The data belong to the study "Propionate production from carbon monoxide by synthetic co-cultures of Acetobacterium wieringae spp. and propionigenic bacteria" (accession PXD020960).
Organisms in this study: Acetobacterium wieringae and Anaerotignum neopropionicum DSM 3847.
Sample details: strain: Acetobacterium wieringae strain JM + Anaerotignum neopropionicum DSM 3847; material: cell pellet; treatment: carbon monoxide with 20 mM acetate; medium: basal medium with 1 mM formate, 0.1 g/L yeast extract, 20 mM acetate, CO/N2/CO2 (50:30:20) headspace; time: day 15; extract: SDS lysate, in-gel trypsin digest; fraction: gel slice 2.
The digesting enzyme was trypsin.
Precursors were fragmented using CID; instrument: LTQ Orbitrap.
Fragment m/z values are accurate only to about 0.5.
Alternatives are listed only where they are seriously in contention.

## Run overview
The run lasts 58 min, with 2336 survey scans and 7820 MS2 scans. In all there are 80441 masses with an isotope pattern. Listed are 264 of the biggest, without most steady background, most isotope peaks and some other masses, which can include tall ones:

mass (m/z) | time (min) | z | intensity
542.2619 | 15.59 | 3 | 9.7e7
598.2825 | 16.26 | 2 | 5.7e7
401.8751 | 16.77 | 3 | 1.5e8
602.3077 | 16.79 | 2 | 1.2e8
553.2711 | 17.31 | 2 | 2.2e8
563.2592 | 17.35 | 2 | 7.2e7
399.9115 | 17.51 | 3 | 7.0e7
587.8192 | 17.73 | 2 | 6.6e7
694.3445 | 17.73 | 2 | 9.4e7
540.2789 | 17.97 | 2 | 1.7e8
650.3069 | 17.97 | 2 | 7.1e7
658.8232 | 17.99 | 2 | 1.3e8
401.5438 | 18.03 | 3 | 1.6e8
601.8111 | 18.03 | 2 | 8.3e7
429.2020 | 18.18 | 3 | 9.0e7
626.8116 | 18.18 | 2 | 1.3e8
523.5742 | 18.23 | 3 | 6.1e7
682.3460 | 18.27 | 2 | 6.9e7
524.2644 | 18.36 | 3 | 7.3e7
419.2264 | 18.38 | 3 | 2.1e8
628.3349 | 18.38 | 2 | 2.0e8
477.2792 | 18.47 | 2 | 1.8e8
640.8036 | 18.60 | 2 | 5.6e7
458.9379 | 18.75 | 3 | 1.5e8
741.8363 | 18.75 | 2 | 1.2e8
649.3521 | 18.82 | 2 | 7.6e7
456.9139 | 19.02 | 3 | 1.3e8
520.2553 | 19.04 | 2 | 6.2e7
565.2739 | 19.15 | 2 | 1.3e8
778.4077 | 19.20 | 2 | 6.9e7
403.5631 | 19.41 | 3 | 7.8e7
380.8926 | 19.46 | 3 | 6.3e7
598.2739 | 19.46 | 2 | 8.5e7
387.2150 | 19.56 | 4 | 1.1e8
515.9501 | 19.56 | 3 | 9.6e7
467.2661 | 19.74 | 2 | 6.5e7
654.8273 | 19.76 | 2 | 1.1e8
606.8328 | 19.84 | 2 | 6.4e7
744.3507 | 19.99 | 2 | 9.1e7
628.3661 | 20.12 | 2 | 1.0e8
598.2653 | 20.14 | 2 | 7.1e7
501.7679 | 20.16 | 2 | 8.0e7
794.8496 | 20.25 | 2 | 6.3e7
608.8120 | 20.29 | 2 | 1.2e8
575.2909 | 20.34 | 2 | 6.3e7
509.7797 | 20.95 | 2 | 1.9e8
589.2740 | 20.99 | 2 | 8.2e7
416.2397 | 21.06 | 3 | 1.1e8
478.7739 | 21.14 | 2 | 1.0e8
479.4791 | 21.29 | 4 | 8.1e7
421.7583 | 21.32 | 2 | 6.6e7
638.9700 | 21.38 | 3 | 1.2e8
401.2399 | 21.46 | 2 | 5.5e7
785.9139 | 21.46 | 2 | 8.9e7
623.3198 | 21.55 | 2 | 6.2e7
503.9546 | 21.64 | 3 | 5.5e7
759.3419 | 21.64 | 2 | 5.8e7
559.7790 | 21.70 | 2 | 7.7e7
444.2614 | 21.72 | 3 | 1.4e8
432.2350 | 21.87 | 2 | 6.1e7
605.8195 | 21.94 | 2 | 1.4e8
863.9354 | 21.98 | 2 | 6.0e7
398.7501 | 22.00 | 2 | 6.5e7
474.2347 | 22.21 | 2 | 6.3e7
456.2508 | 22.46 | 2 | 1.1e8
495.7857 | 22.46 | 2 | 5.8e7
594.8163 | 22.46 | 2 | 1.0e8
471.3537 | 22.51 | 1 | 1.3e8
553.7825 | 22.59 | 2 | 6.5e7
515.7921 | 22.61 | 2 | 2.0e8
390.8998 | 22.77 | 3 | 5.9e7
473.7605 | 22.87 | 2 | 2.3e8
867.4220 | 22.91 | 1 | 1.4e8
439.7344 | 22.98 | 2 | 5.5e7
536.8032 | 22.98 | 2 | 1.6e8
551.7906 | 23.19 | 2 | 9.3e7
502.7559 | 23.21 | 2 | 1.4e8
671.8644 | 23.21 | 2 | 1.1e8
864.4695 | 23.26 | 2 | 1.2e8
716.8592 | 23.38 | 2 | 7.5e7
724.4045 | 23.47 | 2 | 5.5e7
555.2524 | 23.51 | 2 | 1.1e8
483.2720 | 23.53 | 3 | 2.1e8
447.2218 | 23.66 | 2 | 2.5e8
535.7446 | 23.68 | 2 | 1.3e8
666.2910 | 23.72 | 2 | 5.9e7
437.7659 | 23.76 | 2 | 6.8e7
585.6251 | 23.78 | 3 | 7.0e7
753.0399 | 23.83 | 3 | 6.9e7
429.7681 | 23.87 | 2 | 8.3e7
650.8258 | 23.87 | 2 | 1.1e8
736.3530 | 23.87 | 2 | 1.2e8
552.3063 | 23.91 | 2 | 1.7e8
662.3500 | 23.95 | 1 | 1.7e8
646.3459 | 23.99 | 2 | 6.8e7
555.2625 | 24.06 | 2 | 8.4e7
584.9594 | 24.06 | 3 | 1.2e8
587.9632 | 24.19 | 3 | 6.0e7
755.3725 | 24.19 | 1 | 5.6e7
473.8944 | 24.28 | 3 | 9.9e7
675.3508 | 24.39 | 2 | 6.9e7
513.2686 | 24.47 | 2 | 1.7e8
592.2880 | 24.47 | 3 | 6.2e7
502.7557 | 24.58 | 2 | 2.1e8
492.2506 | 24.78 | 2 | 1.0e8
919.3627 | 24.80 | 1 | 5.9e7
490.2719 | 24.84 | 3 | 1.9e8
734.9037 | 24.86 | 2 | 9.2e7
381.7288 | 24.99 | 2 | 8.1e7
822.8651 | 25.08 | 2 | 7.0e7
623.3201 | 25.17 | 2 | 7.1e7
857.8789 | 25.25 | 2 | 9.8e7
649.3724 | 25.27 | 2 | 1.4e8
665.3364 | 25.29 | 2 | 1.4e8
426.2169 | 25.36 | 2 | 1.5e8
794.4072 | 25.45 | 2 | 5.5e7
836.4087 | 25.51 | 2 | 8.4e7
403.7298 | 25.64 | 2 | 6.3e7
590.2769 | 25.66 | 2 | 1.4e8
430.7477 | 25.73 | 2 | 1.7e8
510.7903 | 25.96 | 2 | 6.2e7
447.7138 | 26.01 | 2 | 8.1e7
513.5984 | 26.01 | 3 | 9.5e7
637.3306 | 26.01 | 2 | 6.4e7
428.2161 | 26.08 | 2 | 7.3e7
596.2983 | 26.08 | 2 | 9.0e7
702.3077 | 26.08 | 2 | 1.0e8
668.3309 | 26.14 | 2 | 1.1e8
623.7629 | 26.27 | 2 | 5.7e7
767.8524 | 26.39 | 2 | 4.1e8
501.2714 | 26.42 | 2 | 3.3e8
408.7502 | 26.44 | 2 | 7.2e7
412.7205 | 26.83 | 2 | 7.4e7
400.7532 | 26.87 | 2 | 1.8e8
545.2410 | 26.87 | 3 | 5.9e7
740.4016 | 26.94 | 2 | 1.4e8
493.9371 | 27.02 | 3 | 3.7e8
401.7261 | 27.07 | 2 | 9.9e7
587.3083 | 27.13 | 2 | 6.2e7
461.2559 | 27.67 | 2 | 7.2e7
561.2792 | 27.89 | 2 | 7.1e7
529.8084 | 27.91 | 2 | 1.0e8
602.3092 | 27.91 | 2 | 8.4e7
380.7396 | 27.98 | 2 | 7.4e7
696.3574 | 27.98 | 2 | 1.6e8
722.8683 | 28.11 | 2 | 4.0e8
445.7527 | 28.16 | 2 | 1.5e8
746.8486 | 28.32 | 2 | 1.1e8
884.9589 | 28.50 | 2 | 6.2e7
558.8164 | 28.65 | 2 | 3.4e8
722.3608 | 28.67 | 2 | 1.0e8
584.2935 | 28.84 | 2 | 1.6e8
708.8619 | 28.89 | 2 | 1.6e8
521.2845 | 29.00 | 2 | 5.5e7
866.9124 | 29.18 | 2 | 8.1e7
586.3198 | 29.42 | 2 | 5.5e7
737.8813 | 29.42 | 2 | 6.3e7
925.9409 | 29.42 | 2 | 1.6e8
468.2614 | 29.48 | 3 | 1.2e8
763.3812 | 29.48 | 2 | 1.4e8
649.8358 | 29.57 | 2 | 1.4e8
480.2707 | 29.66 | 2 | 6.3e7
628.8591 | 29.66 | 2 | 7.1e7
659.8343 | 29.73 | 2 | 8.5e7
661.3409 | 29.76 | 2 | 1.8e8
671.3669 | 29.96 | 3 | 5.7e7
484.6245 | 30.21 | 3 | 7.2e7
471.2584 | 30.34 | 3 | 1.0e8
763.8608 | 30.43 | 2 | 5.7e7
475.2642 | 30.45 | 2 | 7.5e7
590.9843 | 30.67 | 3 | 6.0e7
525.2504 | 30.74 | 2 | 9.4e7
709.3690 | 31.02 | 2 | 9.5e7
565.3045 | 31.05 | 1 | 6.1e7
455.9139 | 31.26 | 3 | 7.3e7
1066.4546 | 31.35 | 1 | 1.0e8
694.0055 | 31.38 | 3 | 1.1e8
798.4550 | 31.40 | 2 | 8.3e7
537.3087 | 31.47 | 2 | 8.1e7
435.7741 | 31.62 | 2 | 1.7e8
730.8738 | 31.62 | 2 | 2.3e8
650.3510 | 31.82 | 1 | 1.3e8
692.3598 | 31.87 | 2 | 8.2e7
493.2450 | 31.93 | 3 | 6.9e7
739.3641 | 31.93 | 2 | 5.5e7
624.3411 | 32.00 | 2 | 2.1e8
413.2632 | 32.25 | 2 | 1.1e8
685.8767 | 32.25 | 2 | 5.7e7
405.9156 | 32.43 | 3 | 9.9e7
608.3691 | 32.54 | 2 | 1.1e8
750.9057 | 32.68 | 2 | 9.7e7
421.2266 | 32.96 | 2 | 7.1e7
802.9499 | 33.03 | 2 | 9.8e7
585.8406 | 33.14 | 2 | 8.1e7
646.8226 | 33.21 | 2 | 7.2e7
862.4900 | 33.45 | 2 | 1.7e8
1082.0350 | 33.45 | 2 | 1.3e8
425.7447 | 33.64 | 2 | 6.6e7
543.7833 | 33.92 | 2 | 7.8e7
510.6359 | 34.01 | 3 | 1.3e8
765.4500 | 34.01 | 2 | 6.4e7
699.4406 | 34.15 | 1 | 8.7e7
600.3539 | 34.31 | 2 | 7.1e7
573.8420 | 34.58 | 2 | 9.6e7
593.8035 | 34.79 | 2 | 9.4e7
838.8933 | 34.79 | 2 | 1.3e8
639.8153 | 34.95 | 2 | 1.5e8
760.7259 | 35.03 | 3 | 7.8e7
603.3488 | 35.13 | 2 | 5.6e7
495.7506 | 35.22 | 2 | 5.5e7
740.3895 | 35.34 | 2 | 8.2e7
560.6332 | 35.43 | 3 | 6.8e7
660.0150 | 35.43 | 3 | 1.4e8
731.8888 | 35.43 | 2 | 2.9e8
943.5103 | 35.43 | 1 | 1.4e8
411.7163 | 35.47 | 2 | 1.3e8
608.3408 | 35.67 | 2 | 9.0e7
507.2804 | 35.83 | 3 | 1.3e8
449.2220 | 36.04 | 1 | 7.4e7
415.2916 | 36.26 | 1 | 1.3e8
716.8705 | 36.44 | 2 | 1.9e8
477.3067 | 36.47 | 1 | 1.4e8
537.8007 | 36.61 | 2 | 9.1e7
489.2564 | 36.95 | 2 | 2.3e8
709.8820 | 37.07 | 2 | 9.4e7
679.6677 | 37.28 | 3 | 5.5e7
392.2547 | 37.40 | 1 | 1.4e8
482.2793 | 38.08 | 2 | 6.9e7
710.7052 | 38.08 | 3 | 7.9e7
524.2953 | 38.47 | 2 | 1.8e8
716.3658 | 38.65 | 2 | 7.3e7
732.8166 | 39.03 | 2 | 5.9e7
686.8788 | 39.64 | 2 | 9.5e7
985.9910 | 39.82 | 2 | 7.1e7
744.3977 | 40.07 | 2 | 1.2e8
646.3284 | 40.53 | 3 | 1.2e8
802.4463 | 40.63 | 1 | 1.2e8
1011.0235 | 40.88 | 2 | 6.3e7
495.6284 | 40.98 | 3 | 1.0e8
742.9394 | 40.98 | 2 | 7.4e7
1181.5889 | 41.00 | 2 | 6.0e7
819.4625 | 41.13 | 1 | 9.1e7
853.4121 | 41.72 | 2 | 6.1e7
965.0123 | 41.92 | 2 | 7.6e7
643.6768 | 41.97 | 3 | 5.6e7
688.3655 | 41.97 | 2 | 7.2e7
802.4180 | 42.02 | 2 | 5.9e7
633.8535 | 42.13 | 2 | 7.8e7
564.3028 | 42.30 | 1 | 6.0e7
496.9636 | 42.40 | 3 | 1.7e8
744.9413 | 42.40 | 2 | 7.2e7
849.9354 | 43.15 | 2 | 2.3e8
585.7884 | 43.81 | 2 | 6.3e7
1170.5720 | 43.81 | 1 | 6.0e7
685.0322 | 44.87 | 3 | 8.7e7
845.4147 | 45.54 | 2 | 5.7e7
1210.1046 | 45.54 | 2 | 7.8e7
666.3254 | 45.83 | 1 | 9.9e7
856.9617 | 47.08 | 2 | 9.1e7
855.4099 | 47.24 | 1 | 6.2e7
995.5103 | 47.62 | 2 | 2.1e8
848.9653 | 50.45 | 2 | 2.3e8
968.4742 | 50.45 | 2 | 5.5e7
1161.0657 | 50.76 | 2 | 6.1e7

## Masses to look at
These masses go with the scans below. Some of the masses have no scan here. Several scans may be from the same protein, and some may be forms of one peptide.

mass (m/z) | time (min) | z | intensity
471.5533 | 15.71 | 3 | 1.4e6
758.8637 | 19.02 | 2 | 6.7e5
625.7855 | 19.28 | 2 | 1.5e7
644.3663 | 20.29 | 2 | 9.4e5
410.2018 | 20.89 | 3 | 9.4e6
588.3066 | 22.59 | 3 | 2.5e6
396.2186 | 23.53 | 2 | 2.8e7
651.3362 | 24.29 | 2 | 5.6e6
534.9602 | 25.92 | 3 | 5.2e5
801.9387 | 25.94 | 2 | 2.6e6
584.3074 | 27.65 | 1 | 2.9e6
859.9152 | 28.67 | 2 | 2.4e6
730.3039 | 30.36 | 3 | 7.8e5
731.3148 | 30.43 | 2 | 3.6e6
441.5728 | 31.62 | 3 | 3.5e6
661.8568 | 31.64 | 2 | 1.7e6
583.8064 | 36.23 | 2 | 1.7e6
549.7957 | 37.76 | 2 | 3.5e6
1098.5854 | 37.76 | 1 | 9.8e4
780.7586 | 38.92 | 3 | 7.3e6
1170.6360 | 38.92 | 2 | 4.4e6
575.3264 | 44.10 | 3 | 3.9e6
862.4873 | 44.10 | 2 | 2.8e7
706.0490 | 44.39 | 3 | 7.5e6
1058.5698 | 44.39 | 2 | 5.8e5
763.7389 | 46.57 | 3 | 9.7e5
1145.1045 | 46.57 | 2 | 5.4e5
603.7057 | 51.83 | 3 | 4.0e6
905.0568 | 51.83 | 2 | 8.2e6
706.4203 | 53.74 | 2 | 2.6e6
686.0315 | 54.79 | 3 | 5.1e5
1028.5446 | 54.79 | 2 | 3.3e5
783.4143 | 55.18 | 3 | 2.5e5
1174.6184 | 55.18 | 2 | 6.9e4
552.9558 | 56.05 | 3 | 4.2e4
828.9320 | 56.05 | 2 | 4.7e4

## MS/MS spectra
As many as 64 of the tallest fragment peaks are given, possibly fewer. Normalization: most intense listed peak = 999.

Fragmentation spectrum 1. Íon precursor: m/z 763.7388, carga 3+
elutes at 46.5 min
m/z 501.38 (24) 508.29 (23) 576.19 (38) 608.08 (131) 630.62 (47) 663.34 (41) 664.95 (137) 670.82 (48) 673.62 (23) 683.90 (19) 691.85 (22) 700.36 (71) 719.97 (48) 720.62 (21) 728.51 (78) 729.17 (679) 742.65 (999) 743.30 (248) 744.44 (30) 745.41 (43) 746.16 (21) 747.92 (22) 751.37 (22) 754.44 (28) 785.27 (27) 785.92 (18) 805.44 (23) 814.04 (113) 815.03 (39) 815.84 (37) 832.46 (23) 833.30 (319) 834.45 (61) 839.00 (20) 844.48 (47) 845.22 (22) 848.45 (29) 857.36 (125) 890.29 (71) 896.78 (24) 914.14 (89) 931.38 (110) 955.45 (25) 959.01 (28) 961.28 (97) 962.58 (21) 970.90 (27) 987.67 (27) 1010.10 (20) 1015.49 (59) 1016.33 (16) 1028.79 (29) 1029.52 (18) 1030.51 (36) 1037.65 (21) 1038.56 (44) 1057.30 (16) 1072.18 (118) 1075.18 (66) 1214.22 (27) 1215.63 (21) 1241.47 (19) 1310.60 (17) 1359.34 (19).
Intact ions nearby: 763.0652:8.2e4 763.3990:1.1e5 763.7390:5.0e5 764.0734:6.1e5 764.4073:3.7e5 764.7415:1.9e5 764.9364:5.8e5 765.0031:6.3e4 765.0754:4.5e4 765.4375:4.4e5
Proposed peptide: AYDILSGIGANPSVSDVEAGLIK
P(correct): 99%
Ion assignments: y5+ = 501.38, b5+ = 576.19, y12++ = 608.08, b6+ = 663.34, y13++ = 664.95, y14++ = 700.36, y7+ = 729.17, y16++ = 785.27, y17++ = 814.04, b8+ = 833.30, b8+ isotope = 834.45, y8+ = 844.48, y18++ = 857.36, b9+ = 890.29, y19++ = 914.14, y9+ = 931.38, b20++ = 959.01, b10+ = 961.28, b21++ = 1015.49, y10+ = 1030.51, b22++ = 1072.18

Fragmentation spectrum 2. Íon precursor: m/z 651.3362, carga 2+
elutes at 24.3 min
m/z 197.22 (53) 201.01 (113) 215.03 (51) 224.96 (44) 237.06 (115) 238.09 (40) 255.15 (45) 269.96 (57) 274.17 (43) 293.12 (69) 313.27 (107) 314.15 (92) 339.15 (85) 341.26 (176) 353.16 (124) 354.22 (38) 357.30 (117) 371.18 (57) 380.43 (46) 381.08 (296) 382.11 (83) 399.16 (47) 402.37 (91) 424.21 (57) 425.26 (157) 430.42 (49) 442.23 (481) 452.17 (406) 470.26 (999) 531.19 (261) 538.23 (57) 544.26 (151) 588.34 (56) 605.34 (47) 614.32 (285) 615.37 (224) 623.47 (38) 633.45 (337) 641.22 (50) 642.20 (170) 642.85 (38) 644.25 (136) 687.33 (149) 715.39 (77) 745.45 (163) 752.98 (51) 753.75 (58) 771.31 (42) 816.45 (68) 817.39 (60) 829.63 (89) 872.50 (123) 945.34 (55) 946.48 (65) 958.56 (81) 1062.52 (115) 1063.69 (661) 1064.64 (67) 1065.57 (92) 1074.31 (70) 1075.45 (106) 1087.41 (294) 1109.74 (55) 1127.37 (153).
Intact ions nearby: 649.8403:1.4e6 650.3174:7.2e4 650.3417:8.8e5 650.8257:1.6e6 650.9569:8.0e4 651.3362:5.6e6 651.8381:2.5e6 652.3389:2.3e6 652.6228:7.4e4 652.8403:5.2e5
Proposed peptide: TIEENAIEQVR
P(correct): 99%
Ion assignments: b2-H2O+ = 197.22, b2+ = 215.03, y2+ = 274.17, y3+ = 402.37, y4+ = 531.19, y9++ = 544.26, b6-NH3+ = 641.22, prec-H2O++ = 642.20, y5+ = 644.25, y6+ = 715.39, b7+ = 771.31, y8+ = 958.56, y9+ = 1087.41, b10+ = 1127.37

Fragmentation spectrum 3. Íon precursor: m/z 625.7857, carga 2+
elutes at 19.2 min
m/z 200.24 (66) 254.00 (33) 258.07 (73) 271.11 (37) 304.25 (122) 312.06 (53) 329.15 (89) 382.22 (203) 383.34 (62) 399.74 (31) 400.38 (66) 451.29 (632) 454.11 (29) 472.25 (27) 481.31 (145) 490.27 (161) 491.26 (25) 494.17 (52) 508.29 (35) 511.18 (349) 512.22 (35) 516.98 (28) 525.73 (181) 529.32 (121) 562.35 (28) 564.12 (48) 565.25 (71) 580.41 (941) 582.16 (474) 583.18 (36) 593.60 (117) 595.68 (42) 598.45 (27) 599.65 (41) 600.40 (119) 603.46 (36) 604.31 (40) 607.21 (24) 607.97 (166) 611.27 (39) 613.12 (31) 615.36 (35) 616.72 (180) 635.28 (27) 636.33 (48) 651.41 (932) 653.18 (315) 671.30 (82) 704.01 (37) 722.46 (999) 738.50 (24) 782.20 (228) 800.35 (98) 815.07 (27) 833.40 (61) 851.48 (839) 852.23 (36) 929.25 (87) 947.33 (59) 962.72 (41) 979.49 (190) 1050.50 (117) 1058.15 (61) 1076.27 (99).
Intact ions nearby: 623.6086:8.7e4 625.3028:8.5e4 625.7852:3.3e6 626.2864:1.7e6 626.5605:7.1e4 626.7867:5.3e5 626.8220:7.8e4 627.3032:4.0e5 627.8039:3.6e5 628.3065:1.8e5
Proposed peptide: EAAQEAAEFER
P(correct): 99%
Ion assignments: y2+ = 304.25, b4-H2O+ = 382.22, b4+ = 400.38, y3+ = 451.29, y8-H2O++ = 481.31, y8++ = 490.27, y9++ = 525.73, b5+ = 529.32, y4-H2O+ = 562.35, y4+ = 580.41, b6+ = 600.40, prec-H2O++ = 616.72, y5+ = 651.41, b7+ = 671.30, y6+ = 722.46, b8+ = 800.35, y7-H2O+ = 833.40, y7+ = 851.48, y8+ = 979.49, y9+ = 1050.50

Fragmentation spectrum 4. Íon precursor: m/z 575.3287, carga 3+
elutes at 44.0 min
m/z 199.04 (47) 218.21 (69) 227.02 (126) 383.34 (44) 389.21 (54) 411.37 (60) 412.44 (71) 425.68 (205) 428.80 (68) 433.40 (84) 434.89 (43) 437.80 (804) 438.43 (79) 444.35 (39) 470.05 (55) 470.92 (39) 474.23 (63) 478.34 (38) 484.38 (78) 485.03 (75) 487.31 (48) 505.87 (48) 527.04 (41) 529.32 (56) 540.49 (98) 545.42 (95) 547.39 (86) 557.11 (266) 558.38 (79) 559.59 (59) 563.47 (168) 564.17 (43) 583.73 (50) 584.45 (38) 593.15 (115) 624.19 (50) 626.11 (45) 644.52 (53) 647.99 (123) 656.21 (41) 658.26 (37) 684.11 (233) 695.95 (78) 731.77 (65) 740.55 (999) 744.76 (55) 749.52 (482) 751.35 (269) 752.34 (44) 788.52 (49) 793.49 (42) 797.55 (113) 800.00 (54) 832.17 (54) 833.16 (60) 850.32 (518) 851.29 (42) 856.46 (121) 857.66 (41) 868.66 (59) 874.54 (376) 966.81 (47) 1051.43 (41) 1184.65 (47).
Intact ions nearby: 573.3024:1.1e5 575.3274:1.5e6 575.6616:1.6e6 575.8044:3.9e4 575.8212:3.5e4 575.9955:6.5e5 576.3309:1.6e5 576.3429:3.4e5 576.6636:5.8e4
Proposed peptide: LIAIEPNVPSFLPDAK
P(correct): 90%
Ion assignments: a2+ = 199.04, y2+ = 218.21, b2+ = 227.02, b4+ = 411.37, b8++ = 425.68, y8++ = 437.80, b9++ = 474.23, y9++ = 487.31, b5+ = 540.49, y11++ = 593.15, b12++ = 647.99, y14-H2O++ = 740.55, y14++ = 749.52, b7+ = 751.35, b7+ isotope = 752.34, b8+ = 850.32, b8+ isotope = 851.29, y8-H2O+ = 856.46, y8-H2O+ isotope = 857.66, y8+ = 874.54, y11+ = 1184.65

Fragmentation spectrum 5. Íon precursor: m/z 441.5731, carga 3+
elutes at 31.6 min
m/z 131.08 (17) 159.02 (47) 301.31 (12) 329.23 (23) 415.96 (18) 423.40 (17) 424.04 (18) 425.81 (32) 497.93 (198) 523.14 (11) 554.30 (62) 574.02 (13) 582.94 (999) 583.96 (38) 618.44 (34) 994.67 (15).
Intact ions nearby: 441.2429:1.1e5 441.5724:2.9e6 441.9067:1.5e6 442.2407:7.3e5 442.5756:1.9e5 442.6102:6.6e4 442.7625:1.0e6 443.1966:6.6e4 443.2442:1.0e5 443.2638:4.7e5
Proposed peptide: SAGISALFSEGKR
P(correct): 90%
Ion assignments: b2+ = 159.02, b4+ = 329.23, y9++ = 497.93, y10++ = 554.30, y11++ = 582.94, y12++ = 618.44, y9+ = 994.67

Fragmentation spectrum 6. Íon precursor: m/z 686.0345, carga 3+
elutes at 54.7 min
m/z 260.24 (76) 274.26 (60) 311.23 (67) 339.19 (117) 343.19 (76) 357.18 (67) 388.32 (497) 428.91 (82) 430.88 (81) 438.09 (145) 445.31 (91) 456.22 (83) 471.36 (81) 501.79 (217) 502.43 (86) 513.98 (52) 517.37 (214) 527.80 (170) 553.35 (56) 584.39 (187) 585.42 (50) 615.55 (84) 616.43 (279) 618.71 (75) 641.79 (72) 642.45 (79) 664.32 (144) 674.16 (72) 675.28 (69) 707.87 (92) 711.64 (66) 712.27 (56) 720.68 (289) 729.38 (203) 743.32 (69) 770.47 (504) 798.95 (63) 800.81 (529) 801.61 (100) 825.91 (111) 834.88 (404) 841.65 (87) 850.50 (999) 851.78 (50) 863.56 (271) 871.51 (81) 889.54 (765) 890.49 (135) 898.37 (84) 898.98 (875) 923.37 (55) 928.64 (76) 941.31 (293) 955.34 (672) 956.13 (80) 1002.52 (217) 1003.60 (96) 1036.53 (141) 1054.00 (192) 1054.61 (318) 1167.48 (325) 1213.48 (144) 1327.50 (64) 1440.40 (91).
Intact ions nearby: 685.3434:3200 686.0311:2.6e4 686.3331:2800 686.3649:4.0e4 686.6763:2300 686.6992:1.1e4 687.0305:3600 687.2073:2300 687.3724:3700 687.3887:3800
Proposed peptide: EAGVVDAGGQGLIC[Carbamidomethyl]IVEGALK
P(correct): 99%
Ion assignments: y2+ = 260.24, b4-H2O+ = 339.19, b4+ = 357.18, y4+ = 388.32, y8++ = 445.31, b5+ = 456.22, b11++ = 471.36, y9++ = 501.79, y5+ = 517.37, b12++ = 527.80, b6-H2O+ = 553.35, b13++ = 584.39, y6+ = 616.43, b14++ = 664.32, y14++ = 707.87, y7+ = 729.38, y15++ = 743.32, b16++ = 770.47, y16++ = 800.81, b17-H2O++ = 825.91, b17++ = 834.88, y17-H2O++ = 841.65, y17++ = 850.50, b18++ = 863.56, y8-H2O+ = 871.51, y8+ = 889.54, y8+ isotope = 890.49, b19++ = 898.98, b11-H2O+ = 923.37, y19++ = 928.64, b20++ or y20-H2O++ = 955.34, y9+ = 1002.52, y9+ isotope = 1003.60, b12-H2O+ = 1036.53, b12+ = 1054.61

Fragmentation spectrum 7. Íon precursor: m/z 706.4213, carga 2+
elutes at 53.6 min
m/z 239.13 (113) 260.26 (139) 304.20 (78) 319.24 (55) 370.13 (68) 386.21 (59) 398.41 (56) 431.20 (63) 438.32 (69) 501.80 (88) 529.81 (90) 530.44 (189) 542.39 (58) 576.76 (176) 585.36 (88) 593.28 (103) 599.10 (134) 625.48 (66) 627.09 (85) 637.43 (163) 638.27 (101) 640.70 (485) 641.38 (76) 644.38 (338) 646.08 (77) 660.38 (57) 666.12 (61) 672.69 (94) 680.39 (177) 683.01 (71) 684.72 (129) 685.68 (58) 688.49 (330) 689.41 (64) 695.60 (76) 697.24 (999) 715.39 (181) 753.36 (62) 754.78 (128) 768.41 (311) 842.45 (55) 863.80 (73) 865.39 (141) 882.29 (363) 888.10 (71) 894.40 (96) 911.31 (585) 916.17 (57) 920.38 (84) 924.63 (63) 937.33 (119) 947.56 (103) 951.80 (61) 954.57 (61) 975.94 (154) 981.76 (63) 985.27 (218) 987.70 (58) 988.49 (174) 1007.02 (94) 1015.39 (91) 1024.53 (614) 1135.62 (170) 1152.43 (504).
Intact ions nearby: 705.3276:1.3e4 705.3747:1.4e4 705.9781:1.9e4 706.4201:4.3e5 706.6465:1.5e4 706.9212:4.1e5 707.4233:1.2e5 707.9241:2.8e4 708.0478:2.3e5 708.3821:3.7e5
Proposed peptide: ILGFVNAPVLQQL
P(correct): 99%
Ion assignments: y2+ = 260.26, y3-H2O+ = 370.13, b4+ = 431.20, b5+ = 530.44, b6+ = 644.38, y6-NH3+ = 680.39, b7+ = 715.39, y7+ = 768.41, y8-NH3+ = 865.39, y8+ = 882.29, b9-NH3+ = 894.40, b9+ = 911.31, b10+ = 1024.53, b11-NH3+ = 1135.62, b11+ = 1152.43

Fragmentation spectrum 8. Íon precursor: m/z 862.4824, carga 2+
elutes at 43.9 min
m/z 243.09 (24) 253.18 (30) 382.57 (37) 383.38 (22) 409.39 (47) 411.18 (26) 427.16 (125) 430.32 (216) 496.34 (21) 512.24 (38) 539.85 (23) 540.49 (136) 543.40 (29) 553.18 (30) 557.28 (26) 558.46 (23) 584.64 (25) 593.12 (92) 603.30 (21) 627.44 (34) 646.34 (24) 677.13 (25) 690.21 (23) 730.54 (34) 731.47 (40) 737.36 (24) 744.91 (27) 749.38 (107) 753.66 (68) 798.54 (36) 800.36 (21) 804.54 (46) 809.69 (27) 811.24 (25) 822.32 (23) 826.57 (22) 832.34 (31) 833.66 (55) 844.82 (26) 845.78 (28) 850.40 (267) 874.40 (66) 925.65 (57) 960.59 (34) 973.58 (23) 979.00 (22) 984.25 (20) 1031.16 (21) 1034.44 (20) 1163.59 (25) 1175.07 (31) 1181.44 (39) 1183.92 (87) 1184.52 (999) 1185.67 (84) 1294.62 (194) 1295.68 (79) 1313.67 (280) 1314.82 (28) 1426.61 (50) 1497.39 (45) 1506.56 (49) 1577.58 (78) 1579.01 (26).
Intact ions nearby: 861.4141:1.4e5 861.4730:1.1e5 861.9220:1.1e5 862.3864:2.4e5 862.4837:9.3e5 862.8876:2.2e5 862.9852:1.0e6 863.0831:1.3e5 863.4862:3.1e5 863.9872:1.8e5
The same neutral mass as scan 4, in a different charge state and at about the same time. The peaks in common include that scan's b4+, b5+, b8+, y8+, y11+, y11++ and y14++.
Proposed peptide: LIAIEPNVPSFLPDAK
P(correct): 99%
Ion assignments: b4+ = 411.18, y4+ = 430.32, a5+ = 512.24, b5+ = 540.49, y5+ = 543.40, y11++ = 593.12, y6+ = 690.21, y14++ = 749.38, b8-H2O+ = 832.34, b8+ = 850.40, y8+ = 874.40, y9+ = 973.58, b10+ = 1034.44, b11-H2O+ = 1163.59, b11+ = 1181.44, y11+ = 1184.52, y11+ isotope = 1185.67, b12+ = 1294.62, y12+ = 1313.67, y12+ isotope = 1314.82, y13+ = 1426.61, b14+ = 1506.56, b15+ = 1577.58

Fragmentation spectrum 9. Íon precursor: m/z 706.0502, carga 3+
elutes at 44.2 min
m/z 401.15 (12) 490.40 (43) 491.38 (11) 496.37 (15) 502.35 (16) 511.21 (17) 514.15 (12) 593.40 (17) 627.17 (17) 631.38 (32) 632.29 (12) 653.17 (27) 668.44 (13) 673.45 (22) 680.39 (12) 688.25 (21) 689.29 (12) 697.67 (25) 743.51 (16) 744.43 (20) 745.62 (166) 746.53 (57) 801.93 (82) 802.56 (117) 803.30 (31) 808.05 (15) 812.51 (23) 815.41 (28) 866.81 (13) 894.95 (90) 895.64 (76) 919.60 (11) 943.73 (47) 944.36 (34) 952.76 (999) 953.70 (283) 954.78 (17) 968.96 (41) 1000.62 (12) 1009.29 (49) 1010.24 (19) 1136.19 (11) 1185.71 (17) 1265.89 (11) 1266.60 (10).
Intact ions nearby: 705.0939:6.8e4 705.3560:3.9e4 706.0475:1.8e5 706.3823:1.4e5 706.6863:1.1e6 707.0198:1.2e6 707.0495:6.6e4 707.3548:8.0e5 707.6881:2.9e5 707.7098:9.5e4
Proposed peptide: VLDGEIGQGLLDKFEGANLK
P(correct): 99%
Ion assignments: y6+ = 631.38, y6+ isotope = 632.29, y12++ = 653.17, y14++ = 745.62, y15++ = 801.93, b8+ = 812.51, y17++ = 894.95, y18-H2O++ = 943.73, y18++ = 952.76, y19++ = 1009.29

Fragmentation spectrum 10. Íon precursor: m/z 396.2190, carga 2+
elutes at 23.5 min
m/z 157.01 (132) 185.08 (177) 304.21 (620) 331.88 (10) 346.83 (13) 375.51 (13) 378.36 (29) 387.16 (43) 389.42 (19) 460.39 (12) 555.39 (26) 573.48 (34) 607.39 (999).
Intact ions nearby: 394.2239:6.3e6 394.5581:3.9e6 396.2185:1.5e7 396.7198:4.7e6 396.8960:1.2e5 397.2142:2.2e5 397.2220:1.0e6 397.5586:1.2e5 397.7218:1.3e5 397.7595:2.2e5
Proposed peptide: ALPSFEK
P(correct): 50%
Ion assignments: a2+ = 157.01, b2+ = 185.08, y5++ = 304.21, prec-H2O++ = 387.16, y5+ = 607.39

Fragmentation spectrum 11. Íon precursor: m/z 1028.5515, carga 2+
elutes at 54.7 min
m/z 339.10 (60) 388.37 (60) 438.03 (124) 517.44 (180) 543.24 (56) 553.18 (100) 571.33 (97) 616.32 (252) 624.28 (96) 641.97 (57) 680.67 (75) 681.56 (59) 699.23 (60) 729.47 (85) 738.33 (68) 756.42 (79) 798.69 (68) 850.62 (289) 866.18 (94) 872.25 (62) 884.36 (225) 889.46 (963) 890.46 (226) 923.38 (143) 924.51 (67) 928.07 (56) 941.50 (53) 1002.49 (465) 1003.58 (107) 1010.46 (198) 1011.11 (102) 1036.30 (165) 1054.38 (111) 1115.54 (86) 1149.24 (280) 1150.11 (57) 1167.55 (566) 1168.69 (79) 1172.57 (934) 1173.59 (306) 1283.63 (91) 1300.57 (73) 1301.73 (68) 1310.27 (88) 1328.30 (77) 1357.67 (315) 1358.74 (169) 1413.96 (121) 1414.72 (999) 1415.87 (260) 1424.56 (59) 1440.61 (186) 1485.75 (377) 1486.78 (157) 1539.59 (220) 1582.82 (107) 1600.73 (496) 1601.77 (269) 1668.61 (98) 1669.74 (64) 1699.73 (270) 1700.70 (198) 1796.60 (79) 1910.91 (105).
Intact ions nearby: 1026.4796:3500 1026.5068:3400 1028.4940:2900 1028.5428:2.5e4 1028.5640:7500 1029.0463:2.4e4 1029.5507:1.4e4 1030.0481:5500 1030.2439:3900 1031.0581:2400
The same neutral mass as scan 6, at another charge and at about the same time. Shared peaks include scan 6's b12+, y4+, y6+, y7+, y8+, y9+ and y17++.
Proposed peptide: EAGVVDAGGQGLIC[Carbamidomethyl]IVEGALK
P(correct): 90%
Ion assignments: b4-H2O+ = 339.10, y4+ = 388.37, b5-H2O+ = 438.03, a6+ = 543.24, b6-H2O+ = 553.18, b6+ = 571.33, y6+ = 616.32, b7-H2O+ = 624.28, y12-H2O++ = 641.97, b8+ = 699.23, y7+ = 729.47, b9-H2O+ = 738.33, b9+ = 756.42, y17++ = 850.62, y8-NH3+ = 872.25, b10+ = 884.36, y8+ = 889.46, y8+ isotope = 890.46, b11-H2O+ = 923.38, b11-H2O+ isotope = 924.51, b11+ = 941.50, y9+ = 1002.49, y9+ isotope = 1003.58, b12+ = 1054.38, y10+ = 1115.54, b13+ = 1167.55, b13+ isotope = 1168.69, y11+ = 1172.57, y11+ isotope = 1173.59, y12-NH3+ = 1283.63, y12+ = 1300.57, y12+ isotope = 1301.73, y13+ = 1357.67, y13+ isotope = 1358.74, y14+ = 1414.72, y14+ isotope = 1415.87, b15+ = 1440.61, y15+ = 1485.75, y15+ isotope = 1486.78, b16+ = 1539.59, y16-H2O+ = 1582.82, y16+ = 1600.73, y16+ isotope = 1601.77, y17+ = 1699.73, y17+ isotope = 1700.70

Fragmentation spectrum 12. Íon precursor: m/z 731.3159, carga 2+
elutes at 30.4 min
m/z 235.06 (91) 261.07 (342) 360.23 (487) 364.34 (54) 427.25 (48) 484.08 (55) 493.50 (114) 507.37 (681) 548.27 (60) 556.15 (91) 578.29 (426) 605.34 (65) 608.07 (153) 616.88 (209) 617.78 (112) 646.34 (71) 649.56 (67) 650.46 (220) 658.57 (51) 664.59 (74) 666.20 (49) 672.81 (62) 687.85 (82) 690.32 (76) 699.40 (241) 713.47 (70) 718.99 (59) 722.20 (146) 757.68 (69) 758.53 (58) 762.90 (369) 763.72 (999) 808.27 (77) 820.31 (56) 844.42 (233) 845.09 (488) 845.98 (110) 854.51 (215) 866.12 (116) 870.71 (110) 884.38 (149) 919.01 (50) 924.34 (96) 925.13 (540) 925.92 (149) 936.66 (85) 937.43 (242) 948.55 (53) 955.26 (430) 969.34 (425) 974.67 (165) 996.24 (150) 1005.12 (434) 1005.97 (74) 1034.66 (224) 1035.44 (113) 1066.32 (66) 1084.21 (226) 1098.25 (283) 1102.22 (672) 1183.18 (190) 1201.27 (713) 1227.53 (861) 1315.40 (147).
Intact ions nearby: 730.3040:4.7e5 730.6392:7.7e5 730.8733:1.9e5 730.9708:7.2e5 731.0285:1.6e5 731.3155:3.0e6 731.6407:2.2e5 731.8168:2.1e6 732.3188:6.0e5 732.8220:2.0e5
Proposed peptide: SM[Oxidation]EEDEFAFVNK
P(correct): 99%
Ion assignments: b2+ = 235.06, y2+ = 261.07, y3+ = 360.23, y4+ = 507.37, y5+ = 578.29, y10-H2O++ = 605.34, b5+ = 608.07, y11++ = 687.85, b6-H2O+ = 718.99, prec-H2O++ = 722.20, y7+ = 854.51, b7-H2O+ = 866.12, b7+ = 884.38, b8-H2O+ = 937.43, b8+ = 955.26, y8+ = 969.34, b9-H2O+ = 1084.21, y9+ = 1098.25, b9+ = 1102.22, b10+ = 1201.27, y10+ = 1227.53, b11+ = 1315.40

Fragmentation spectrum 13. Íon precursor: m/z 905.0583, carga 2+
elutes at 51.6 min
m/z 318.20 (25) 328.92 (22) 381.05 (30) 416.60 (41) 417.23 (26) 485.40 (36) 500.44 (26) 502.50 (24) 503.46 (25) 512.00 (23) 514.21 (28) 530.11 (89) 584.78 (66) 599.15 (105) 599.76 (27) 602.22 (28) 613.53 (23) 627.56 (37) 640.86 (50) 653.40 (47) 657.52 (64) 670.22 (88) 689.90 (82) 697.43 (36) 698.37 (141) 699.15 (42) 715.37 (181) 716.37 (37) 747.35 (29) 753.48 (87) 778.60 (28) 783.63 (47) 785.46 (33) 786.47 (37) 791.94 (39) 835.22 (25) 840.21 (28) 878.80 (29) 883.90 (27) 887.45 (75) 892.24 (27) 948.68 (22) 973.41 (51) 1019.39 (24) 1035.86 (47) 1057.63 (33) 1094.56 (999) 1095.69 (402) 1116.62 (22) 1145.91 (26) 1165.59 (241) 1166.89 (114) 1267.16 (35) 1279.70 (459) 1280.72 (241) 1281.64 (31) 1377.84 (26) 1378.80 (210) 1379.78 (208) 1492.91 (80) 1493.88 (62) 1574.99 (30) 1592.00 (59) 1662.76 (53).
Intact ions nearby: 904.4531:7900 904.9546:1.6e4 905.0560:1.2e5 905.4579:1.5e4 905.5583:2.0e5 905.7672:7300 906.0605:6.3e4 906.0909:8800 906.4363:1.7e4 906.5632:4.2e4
Relative to scan 7, the neutral mass is about 397.27 Da heavier. Shared peaks include that scan's b5+ and b7+. Shifted by that mass: scan 7's y2+ to 657.52 (y6+ here), y7+ to 1165.59 (y11+ here), y8+ to 1279.70 (y12+ here).
Proposed peptide: ILGFVNAPVLQQLVVAK
P(correct): 99%
Ion assignments: b5+ = 530.11, y6+ = 657.52, y13++ = 689.90, b7-H2O+ = 697.43, b7-NH3+ = 698.37, b7+ = 715.37, b7+ isotope = 716.37, y7+ = 785.46, y15++ = 791.94, y10+ = 1094.56, y10+ isotope = 1095.69, y11+ = 1165.59, y12+ = 1279.70, y13+ = 1378.80, y13+ isotope = 1379.78, b14+ = 1492.91, b14+ isotope = 1493.88, b15-NH3+ = 1574.99, b15+ = 1592.00, b16+ = 1662.76

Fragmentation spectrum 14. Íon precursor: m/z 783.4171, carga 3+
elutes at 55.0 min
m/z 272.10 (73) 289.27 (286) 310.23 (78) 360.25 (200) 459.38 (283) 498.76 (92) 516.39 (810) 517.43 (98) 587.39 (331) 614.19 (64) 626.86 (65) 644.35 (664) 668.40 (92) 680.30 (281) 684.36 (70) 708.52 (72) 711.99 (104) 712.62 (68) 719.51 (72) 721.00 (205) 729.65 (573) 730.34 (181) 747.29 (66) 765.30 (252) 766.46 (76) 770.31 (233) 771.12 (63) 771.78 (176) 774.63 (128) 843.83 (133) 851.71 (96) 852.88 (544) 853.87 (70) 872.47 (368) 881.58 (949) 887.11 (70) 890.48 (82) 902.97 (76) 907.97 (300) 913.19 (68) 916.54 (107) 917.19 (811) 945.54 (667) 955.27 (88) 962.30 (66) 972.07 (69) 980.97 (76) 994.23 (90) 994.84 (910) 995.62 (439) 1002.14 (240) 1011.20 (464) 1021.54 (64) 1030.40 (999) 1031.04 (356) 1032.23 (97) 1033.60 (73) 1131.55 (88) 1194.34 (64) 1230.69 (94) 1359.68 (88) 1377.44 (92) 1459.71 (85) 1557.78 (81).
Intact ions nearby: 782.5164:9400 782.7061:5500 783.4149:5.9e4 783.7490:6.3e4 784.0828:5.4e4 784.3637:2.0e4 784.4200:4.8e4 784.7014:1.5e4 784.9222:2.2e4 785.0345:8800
Proposed peptide: LTIPSTVQDFQEVVFGAGVANR
P(correct): 99%
Ion assignments: y2+ = 289.27, b3-H2O+ = 310.23, y3+ = 360.25, y4+ = 459.38, y5+ = 516.39, y5+ isotope = 517.43, y6+ = 587.39, y7+ = 644.35, b12++ = 680.30, b7+ = 712.62, b13-H2O++ = 721.00, b13++ = 730.34, b15++ = 852.88, y9-H2O+ or b16-H2O++ = 872.47, b16++ = 881.58, y9+ = 890.48, b17-H2O++ = 907.97, b17++ = 917.19, b18++ = 945.54, b19++ = 994.84, y19-H2O++ = 1002.14, y19++ = 1011.20, b20-H2O++ = 1021.54, b20++ = 1030.40, b11+ = 1230.69, b12+ = 1359.68, b14+ = 1557.78

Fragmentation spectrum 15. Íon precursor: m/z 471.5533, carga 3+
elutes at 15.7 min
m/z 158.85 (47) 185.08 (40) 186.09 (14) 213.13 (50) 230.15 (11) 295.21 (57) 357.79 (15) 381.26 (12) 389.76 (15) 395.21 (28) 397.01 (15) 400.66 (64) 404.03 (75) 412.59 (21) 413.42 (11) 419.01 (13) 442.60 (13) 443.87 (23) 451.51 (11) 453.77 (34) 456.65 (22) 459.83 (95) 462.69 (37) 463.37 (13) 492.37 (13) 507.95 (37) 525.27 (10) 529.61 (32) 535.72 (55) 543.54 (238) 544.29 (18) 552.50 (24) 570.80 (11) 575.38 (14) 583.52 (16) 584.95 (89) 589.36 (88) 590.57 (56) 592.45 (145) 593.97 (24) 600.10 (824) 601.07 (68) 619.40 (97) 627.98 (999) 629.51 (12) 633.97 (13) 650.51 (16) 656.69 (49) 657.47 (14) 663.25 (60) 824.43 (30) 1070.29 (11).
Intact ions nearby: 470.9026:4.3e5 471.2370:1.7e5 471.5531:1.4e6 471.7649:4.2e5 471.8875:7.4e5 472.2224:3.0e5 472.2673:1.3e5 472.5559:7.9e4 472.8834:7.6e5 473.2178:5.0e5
Proposed peptide: SAAIHDDNPDMVK
P(correct): 99%
Ion assignments: y5++ = 295.21, b8++ = 412.59, y9++ = 535.72, y5+ = 589.36, y10++ = 592.45, y11++ = 627.98, y12++ = 663.25, b8+ = 824.43

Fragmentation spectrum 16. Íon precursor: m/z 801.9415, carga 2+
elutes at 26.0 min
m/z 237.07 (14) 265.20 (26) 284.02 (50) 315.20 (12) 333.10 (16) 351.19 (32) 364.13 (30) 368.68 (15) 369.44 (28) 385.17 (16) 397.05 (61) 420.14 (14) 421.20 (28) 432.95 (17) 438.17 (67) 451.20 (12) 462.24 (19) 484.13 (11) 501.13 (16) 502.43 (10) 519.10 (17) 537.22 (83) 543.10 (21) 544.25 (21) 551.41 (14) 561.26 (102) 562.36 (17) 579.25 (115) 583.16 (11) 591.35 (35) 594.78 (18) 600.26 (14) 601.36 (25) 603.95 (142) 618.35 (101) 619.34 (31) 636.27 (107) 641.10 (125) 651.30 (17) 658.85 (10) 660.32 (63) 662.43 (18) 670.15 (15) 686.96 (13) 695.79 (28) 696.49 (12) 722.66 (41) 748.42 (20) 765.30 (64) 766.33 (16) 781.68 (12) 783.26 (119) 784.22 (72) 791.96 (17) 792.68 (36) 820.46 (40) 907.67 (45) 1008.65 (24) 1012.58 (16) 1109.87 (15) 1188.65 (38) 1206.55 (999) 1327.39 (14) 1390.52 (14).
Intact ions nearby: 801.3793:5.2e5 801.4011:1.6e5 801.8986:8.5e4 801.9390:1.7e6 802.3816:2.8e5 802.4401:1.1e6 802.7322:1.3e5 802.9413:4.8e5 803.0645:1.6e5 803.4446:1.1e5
Proposed peptide: LVAIPTTSGTASEVTR
P(correct): 99%
Ion assignments: b3+ = 284.02, a4+ = 369.44, b4+ = 397.05, y5+ = 591.35, y12++ = 603.95, y13++ = 660.32, y14++ = 695.79, b8-H2O+ = 765.30, b8-H2O+ isotope = 766.33, b8+ = 783.26, b8+ isotope = 784.22, y8+ = 820.46, y10+ = 1008.65, y12-H2O+ = 1188.65, y12+ = 1206.55

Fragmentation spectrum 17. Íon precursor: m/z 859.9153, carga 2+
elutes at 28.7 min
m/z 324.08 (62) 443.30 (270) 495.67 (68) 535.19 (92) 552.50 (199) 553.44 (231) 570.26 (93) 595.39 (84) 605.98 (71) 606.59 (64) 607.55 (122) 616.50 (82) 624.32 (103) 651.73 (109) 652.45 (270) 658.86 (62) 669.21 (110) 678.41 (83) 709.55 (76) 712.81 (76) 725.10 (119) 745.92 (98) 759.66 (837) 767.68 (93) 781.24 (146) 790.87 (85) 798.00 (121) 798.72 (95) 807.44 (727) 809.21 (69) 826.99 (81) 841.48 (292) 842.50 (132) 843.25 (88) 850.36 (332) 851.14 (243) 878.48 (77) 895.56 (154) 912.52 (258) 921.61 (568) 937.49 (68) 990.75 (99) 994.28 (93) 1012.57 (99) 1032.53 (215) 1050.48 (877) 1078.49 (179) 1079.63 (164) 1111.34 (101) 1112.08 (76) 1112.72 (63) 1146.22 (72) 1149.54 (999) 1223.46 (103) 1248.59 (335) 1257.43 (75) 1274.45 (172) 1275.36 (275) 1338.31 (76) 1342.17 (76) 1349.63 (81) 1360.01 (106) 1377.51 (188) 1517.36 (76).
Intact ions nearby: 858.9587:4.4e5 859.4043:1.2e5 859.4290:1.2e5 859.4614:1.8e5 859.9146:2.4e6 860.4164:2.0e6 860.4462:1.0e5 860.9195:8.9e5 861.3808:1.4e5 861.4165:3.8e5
Proposed peptide: ANGVEVVENPDVDSFK
P(correct): 99%
Ion assignments: b4-H2O+ = 324.08, a5+ = 443.30, b6-NH3+ = 553.44, b6+ = 570.26, y5+ = 595.39, b7-NH3+ = 652.45, b7+ = 669.21, y14++ = 767.68, b8-NH3+ = 781.24, y7+ = 807.44, b9-NH3+ = 895.56, b9+ = 912.52, y8+ = 921.61, y9-H2O+ = 1032.53, y9+ = 1050.48, y10+ = 1149.54, b12+ = 1223.46, y11+ = 1248.59, y12+ = 1377.51

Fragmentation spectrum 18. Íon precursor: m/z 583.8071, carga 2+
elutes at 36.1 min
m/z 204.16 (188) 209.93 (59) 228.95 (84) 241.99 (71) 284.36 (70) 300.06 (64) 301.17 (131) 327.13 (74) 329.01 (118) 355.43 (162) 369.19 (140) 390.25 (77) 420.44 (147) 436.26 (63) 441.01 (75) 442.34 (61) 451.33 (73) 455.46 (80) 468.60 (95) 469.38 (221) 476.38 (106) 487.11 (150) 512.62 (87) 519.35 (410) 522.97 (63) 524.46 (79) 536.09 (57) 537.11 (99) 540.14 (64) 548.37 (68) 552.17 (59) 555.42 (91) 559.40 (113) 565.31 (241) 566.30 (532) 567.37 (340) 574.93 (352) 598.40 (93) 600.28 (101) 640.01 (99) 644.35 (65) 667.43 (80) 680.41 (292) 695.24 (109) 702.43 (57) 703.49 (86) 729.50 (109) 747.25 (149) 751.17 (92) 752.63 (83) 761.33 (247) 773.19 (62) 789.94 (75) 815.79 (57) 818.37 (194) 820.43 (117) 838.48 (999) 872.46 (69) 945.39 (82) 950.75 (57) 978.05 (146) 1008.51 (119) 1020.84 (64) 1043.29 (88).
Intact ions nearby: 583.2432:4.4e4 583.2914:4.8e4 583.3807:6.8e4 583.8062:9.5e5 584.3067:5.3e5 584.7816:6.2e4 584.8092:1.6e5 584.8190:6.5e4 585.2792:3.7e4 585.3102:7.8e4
Relative to scan 5, this peptide measures about 156.10 Da lighter. Recurring here: scan 5's b4+. Shifted by that mass, divided by the ion's charge: scan 5's y9+ to 838.48 (y8+ here), y10++ to 476.38 (y9++ here).
Proposed peptide: SAGISALFSEGK
P(correct): 99%
Ion assignments: y2+ = 204.16, a4+ = 301.17, b4+ = 329.01, b6-H2O+ = 469.38, y9++ = 476.38, b6+ = 487.11, prec-H2O++ = 574.93, b7+ = 600.28, y6+ = 680.41, b8-H2O+ = 729.50, b8+ = 747.25, y8-H2O+ = 820.43, y8+ = 838.48, b10-H2O+ = 945.39, y10+ = 1008.51

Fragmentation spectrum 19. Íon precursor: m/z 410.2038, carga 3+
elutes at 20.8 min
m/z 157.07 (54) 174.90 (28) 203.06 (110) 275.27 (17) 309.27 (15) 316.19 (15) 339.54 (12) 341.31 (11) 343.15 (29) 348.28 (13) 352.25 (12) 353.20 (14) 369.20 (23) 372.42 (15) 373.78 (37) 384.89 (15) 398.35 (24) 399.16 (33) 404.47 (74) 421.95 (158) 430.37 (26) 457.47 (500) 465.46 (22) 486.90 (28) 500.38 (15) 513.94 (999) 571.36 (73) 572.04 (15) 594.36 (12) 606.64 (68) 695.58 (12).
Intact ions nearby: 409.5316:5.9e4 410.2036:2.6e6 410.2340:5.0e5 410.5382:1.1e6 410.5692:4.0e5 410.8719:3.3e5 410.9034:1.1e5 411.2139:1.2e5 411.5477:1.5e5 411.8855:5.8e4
Proposed peptide: SDIAFYDKNR
P(correct): 99%
Ion assignments: y1-H2O+ = 157.07, b2+ = 203.06, y8+++ = 343.15, b4-H2O+ = 369.20, y3-H2O+ = 399.16, prec-H2O+++ = 404.47, y6++ = 421.95, y7++ = 457.47, y8++ = 513.94, y9++ = 571.36

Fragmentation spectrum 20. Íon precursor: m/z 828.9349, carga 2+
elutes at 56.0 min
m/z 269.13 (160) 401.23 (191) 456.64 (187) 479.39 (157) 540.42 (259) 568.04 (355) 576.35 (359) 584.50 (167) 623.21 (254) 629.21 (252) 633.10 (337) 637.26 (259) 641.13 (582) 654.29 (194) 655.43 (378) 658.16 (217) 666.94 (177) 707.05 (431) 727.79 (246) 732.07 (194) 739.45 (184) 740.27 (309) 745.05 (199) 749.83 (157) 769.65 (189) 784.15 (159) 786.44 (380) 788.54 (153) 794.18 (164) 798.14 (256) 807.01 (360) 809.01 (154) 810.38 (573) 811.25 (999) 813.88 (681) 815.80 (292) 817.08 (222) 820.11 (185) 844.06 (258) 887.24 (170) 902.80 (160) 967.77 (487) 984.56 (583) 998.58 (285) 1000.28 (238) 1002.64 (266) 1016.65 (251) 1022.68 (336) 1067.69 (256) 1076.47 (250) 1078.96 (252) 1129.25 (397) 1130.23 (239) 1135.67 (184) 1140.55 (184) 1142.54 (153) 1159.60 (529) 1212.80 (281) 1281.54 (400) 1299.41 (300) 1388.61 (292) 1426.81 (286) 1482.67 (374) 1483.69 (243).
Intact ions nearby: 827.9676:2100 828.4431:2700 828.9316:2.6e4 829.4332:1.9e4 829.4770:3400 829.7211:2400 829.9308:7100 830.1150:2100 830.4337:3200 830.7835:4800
Proposed peptide: TAIELLETMDSLALH
P(correct): 99%
Ion assignments: y2+ = 269.13, y5+ = 540.42, b6-H2O+ = 623.21, y6-H2O+ = 637.26, b6+ = 641.13, y6+ = 655.43, y7+ = 786.44, prec-H2O++ = 820.11, y8+ = 887.24, b9+ = 1002.64, y9+ = 1016.65, y10+ = 1129.25, y10+ isotope = 1130.23, b13+ = 1388.61

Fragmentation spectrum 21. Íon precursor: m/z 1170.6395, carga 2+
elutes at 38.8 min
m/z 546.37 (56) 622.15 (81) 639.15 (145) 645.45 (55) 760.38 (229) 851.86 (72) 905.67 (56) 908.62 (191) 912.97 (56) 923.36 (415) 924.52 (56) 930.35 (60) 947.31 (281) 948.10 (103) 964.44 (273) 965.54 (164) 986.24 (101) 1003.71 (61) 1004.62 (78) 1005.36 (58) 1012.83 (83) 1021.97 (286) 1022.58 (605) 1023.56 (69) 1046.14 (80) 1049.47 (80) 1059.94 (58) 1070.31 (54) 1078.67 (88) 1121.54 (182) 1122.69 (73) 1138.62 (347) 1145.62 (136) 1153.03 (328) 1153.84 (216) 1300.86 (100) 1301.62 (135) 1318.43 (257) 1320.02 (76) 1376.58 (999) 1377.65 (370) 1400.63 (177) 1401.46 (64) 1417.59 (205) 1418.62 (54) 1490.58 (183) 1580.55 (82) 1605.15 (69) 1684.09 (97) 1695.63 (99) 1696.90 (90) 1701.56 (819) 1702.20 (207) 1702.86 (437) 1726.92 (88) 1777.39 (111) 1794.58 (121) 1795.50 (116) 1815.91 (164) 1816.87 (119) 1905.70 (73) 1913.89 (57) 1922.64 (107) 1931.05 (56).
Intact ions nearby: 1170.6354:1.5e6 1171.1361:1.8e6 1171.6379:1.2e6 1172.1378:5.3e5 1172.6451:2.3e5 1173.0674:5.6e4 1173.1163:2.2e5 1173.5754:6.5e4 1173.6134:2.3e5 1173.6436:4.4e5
Proposed peptide: AIIINNPNNPTGVVYDVQTLGK
P(correct): 99%
Ion assignments: y5+ = 546.37, b6-NH3+ = 622.15, b6+ = 639.15, y6+ = 645.45, y7+ = 760.38, y17++ = 908.62, y8+ = 923.36, y8+ isotope = 924.52, b9-NH3+ = 947.31, b9+ = 964.44, y9-H2O+ = 1004.62, y9-NH3+ = 1005.36, y19++ = 1021.97, y9+ = 1022.58, y9+ isotope = 1023.56, y20++ = 1078.67, y10+ = 1121.54, y10+ isotope = 1122.69, b11-NH3+ = 1145.62, b13-NH3+ = 1301.62, b13+ = 1318.43, y13+ = 1376.58, y13+ isotope = 1377.65, b14-NH3+ = 1400.63, b14-NH3+ isotope = 1401.46, b14+ = 1417.59, b14+ isotope = 1418.62, y14+ = 1490.58, b15+ = 1580.55, b16+ = 1695.63, y16+ = 1701.56, b17+ = 1794.58, b17+ isotope = 1795.50, y17+ = 1815.91, y17+ isotope = 1816.87, b18-NH3+ = 1905.70, b18+ = 1922.64

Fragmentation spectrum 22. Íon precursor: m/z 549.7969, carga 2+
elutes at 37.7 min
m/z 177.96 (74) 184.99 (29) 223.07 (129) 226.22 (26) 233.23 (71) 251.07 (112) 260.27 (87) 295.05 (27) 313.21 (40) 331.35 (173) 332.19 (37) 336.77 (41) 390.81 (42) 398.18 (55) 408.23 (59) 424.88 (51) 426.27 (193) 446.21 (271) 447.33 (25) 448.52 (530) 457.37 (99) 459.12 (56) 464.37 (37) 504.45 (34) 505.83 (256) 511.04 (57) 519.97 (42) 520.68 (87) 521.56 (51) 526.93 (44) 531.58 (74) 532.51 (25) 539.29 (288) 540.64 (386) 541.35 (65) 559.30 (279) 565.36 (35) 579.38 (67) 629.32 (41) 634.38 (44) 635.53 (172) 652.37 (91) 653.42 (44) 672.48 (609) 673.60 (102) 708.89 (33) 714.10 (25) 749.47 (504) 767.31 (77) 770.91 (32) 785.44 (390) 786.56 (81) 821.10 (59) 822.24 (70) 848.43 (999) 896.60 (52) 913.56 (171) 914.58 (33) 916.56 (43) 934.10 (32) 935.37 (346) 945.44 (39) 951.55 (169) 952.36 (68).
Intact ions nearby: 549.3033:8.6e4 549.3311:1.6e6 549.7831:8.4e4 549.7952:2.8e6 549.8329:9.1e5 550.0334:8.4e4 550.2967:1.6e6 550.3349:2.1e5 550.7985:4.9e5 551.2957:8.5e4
Proposed peptide: YSVNDFILK
P(correct): 99%
Ion assignments: a2+ = 223.07, b2-H2O+ = 233.23, b2+ = 251.07, y2+ = 260.27, b4-H2O+ = 446.21, b4+ = 464.37, y4+ = 520.68, prec-H2O++ = 540.64, b5+ = 579.38, y5+ = 635.53, y6+ = 749.47, y7+ = 848.43, y8+ = 935.37

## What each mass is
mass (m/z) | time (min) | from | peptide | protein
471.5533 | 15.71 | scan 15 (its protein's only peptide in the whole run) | SAAIHDDNPDMVK | murC (rests on one peptide)
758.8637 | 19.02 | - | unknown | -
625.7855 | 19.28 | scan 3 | EAAQEAAEFER | 2,3-diketo-L-gulonate-binding periplasmic protein YiaO (A0A136WDZ7)
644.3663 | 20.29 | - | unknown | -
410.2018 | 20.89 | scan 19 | SDIAFYDKNR | aspC
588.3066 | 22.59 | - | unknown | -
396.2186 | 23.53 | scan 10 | ALPSFEK (uncertain) | aspC, if the peptide is right
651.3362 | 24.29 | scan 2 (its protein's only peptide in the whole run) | TIEENAIEQVR | thiI (rests on one peptide)
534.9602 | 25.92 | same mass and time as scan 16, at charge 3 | LVAIPTTSGTASEVTR | Iron-containing alcohol dehydrogenase (A0ABY6HI82)
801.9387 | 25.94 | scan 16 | LVAIPTTSGTASEVTR | Iron-containing alcohol dehydrogenase (A0ABY6HI82)
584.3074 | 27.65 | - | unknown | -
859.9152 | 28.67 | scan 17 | ANGVEVVENPDVDSFK | 2,3-diketo-L-gulonate-binding periplasmic protein YiaO (A0A136WDZ7)
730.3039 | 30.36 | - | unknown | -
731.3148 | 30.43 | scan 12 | SM[Oxidation]EEDEFAFVNK | aspC
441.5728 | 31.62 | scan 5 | SAGISALFSEGKR | aspC
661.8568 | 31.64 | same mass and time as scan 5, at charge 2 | SAGISALFSEGKR | aspC
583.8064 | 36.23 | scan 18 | SAGISALFSEGK | aspC
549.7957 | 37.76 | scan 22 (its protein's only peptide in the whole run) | YSVNDFILK | pdhC (rests on one peptide)
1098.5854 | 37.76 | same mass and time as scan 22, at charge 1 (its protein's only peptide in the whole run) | YSVNDFILK | pdhC (rests on one peptide)
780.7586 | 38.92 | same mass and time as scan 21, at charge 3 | AIIINNPNNPTGVVYDVQTLGK | aspC
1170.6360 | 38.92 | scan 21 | AIIINNPNNPTGVVYDVQTLGK | aspC
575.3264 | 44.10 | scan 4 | LIAIEPNVPSFLPDAK | aspC
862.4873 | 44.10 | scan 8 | LIAIEPNVPSFLPDAK | aspC
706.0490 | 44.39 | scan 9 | VLDGEIGQGLLDKFEGANLK | 2,3-diketo-L-gulonate-binding periplasmic protein YiaO (A0A136WDZ7)
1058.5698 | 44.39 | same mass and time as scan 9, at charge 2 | VLDGEIGQGLLDKFEGANLK | 2,3-diketo-L-gulonate-binding periplasmic protein YiaO (A0A136WDZ7)
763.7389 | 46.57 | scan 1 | AYDILSGIGANPSVSDVEAGLIK | Iron-containing alcohol dehydrogenase (A0ABY6HI82)
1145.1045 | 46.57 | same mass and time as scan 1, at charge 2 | AYDILSGIGANPSVSDVEAGLIK | Iron-containing alcohol dehydrogenase (A0ABY6HI82)
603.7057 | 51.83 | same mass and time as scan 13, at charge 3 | ILGFVNAPVLQQLVVAK | aspC
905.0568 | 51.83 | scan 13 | ILGFVNAPVLQQLVVAK | aspC
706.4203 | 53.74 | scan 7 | ILGFVNAPVLQQL | aspC
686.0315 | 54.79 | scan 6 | EAGVVDAGGQGLIC[Carbamidomethyl]IVEGALK | DAK2 domain-containing protein (A0ABY6HD25)
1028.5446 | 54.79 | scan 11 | EAGVVDAGGQGLIC[Carbamidomethyl]IVEGALK | DAK2 domain-containing protein (A0ABY6HD25)
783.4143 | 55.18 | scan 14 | LTIPSTVQDFQEVVFGAGVANR | aspC
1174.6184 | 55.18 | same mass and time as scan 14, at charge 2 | LTIPSTVQDFQEVVFGAGVANR | aspC
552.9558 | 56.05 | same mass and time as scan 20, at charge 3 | TAIELLETMDSLALH | aspC
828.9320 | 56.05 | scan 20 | TAIELLETMDSLALH | aspC

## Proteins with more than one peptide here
- Scans 1 and 16: 2 peptides of Iron-containing alcohol dehydrogenase (LNN31_01510, A0ABY6HI82, Acetobacterium wieringae). These scans cover residues 57-79 and 131-146 of its 379 residues.
- Scans 3, 9 and 17: 3 peptides of 2,3-diketo-L-gulonate-binding periplasmic protein YiaO (yiaO_2, A0A136WDZ7, Anaerotignum neopropionicum). These scans cover residues 135-154, 274-284 and 300-315 of its 342 residues.
- Scans 4, 5, 7, 8, 12, 13, 14, 18, 19, 20 and 21: 10 peptides of Aminotransferase (aspC, A0A136WFX4, Anaerotignum neopropionicum). These scans cover residues 13-25, 54-68, 145-160, 172-193, 257-295, 301-310 and 337-348 of its 395 residues. Scan 10 may belong here too.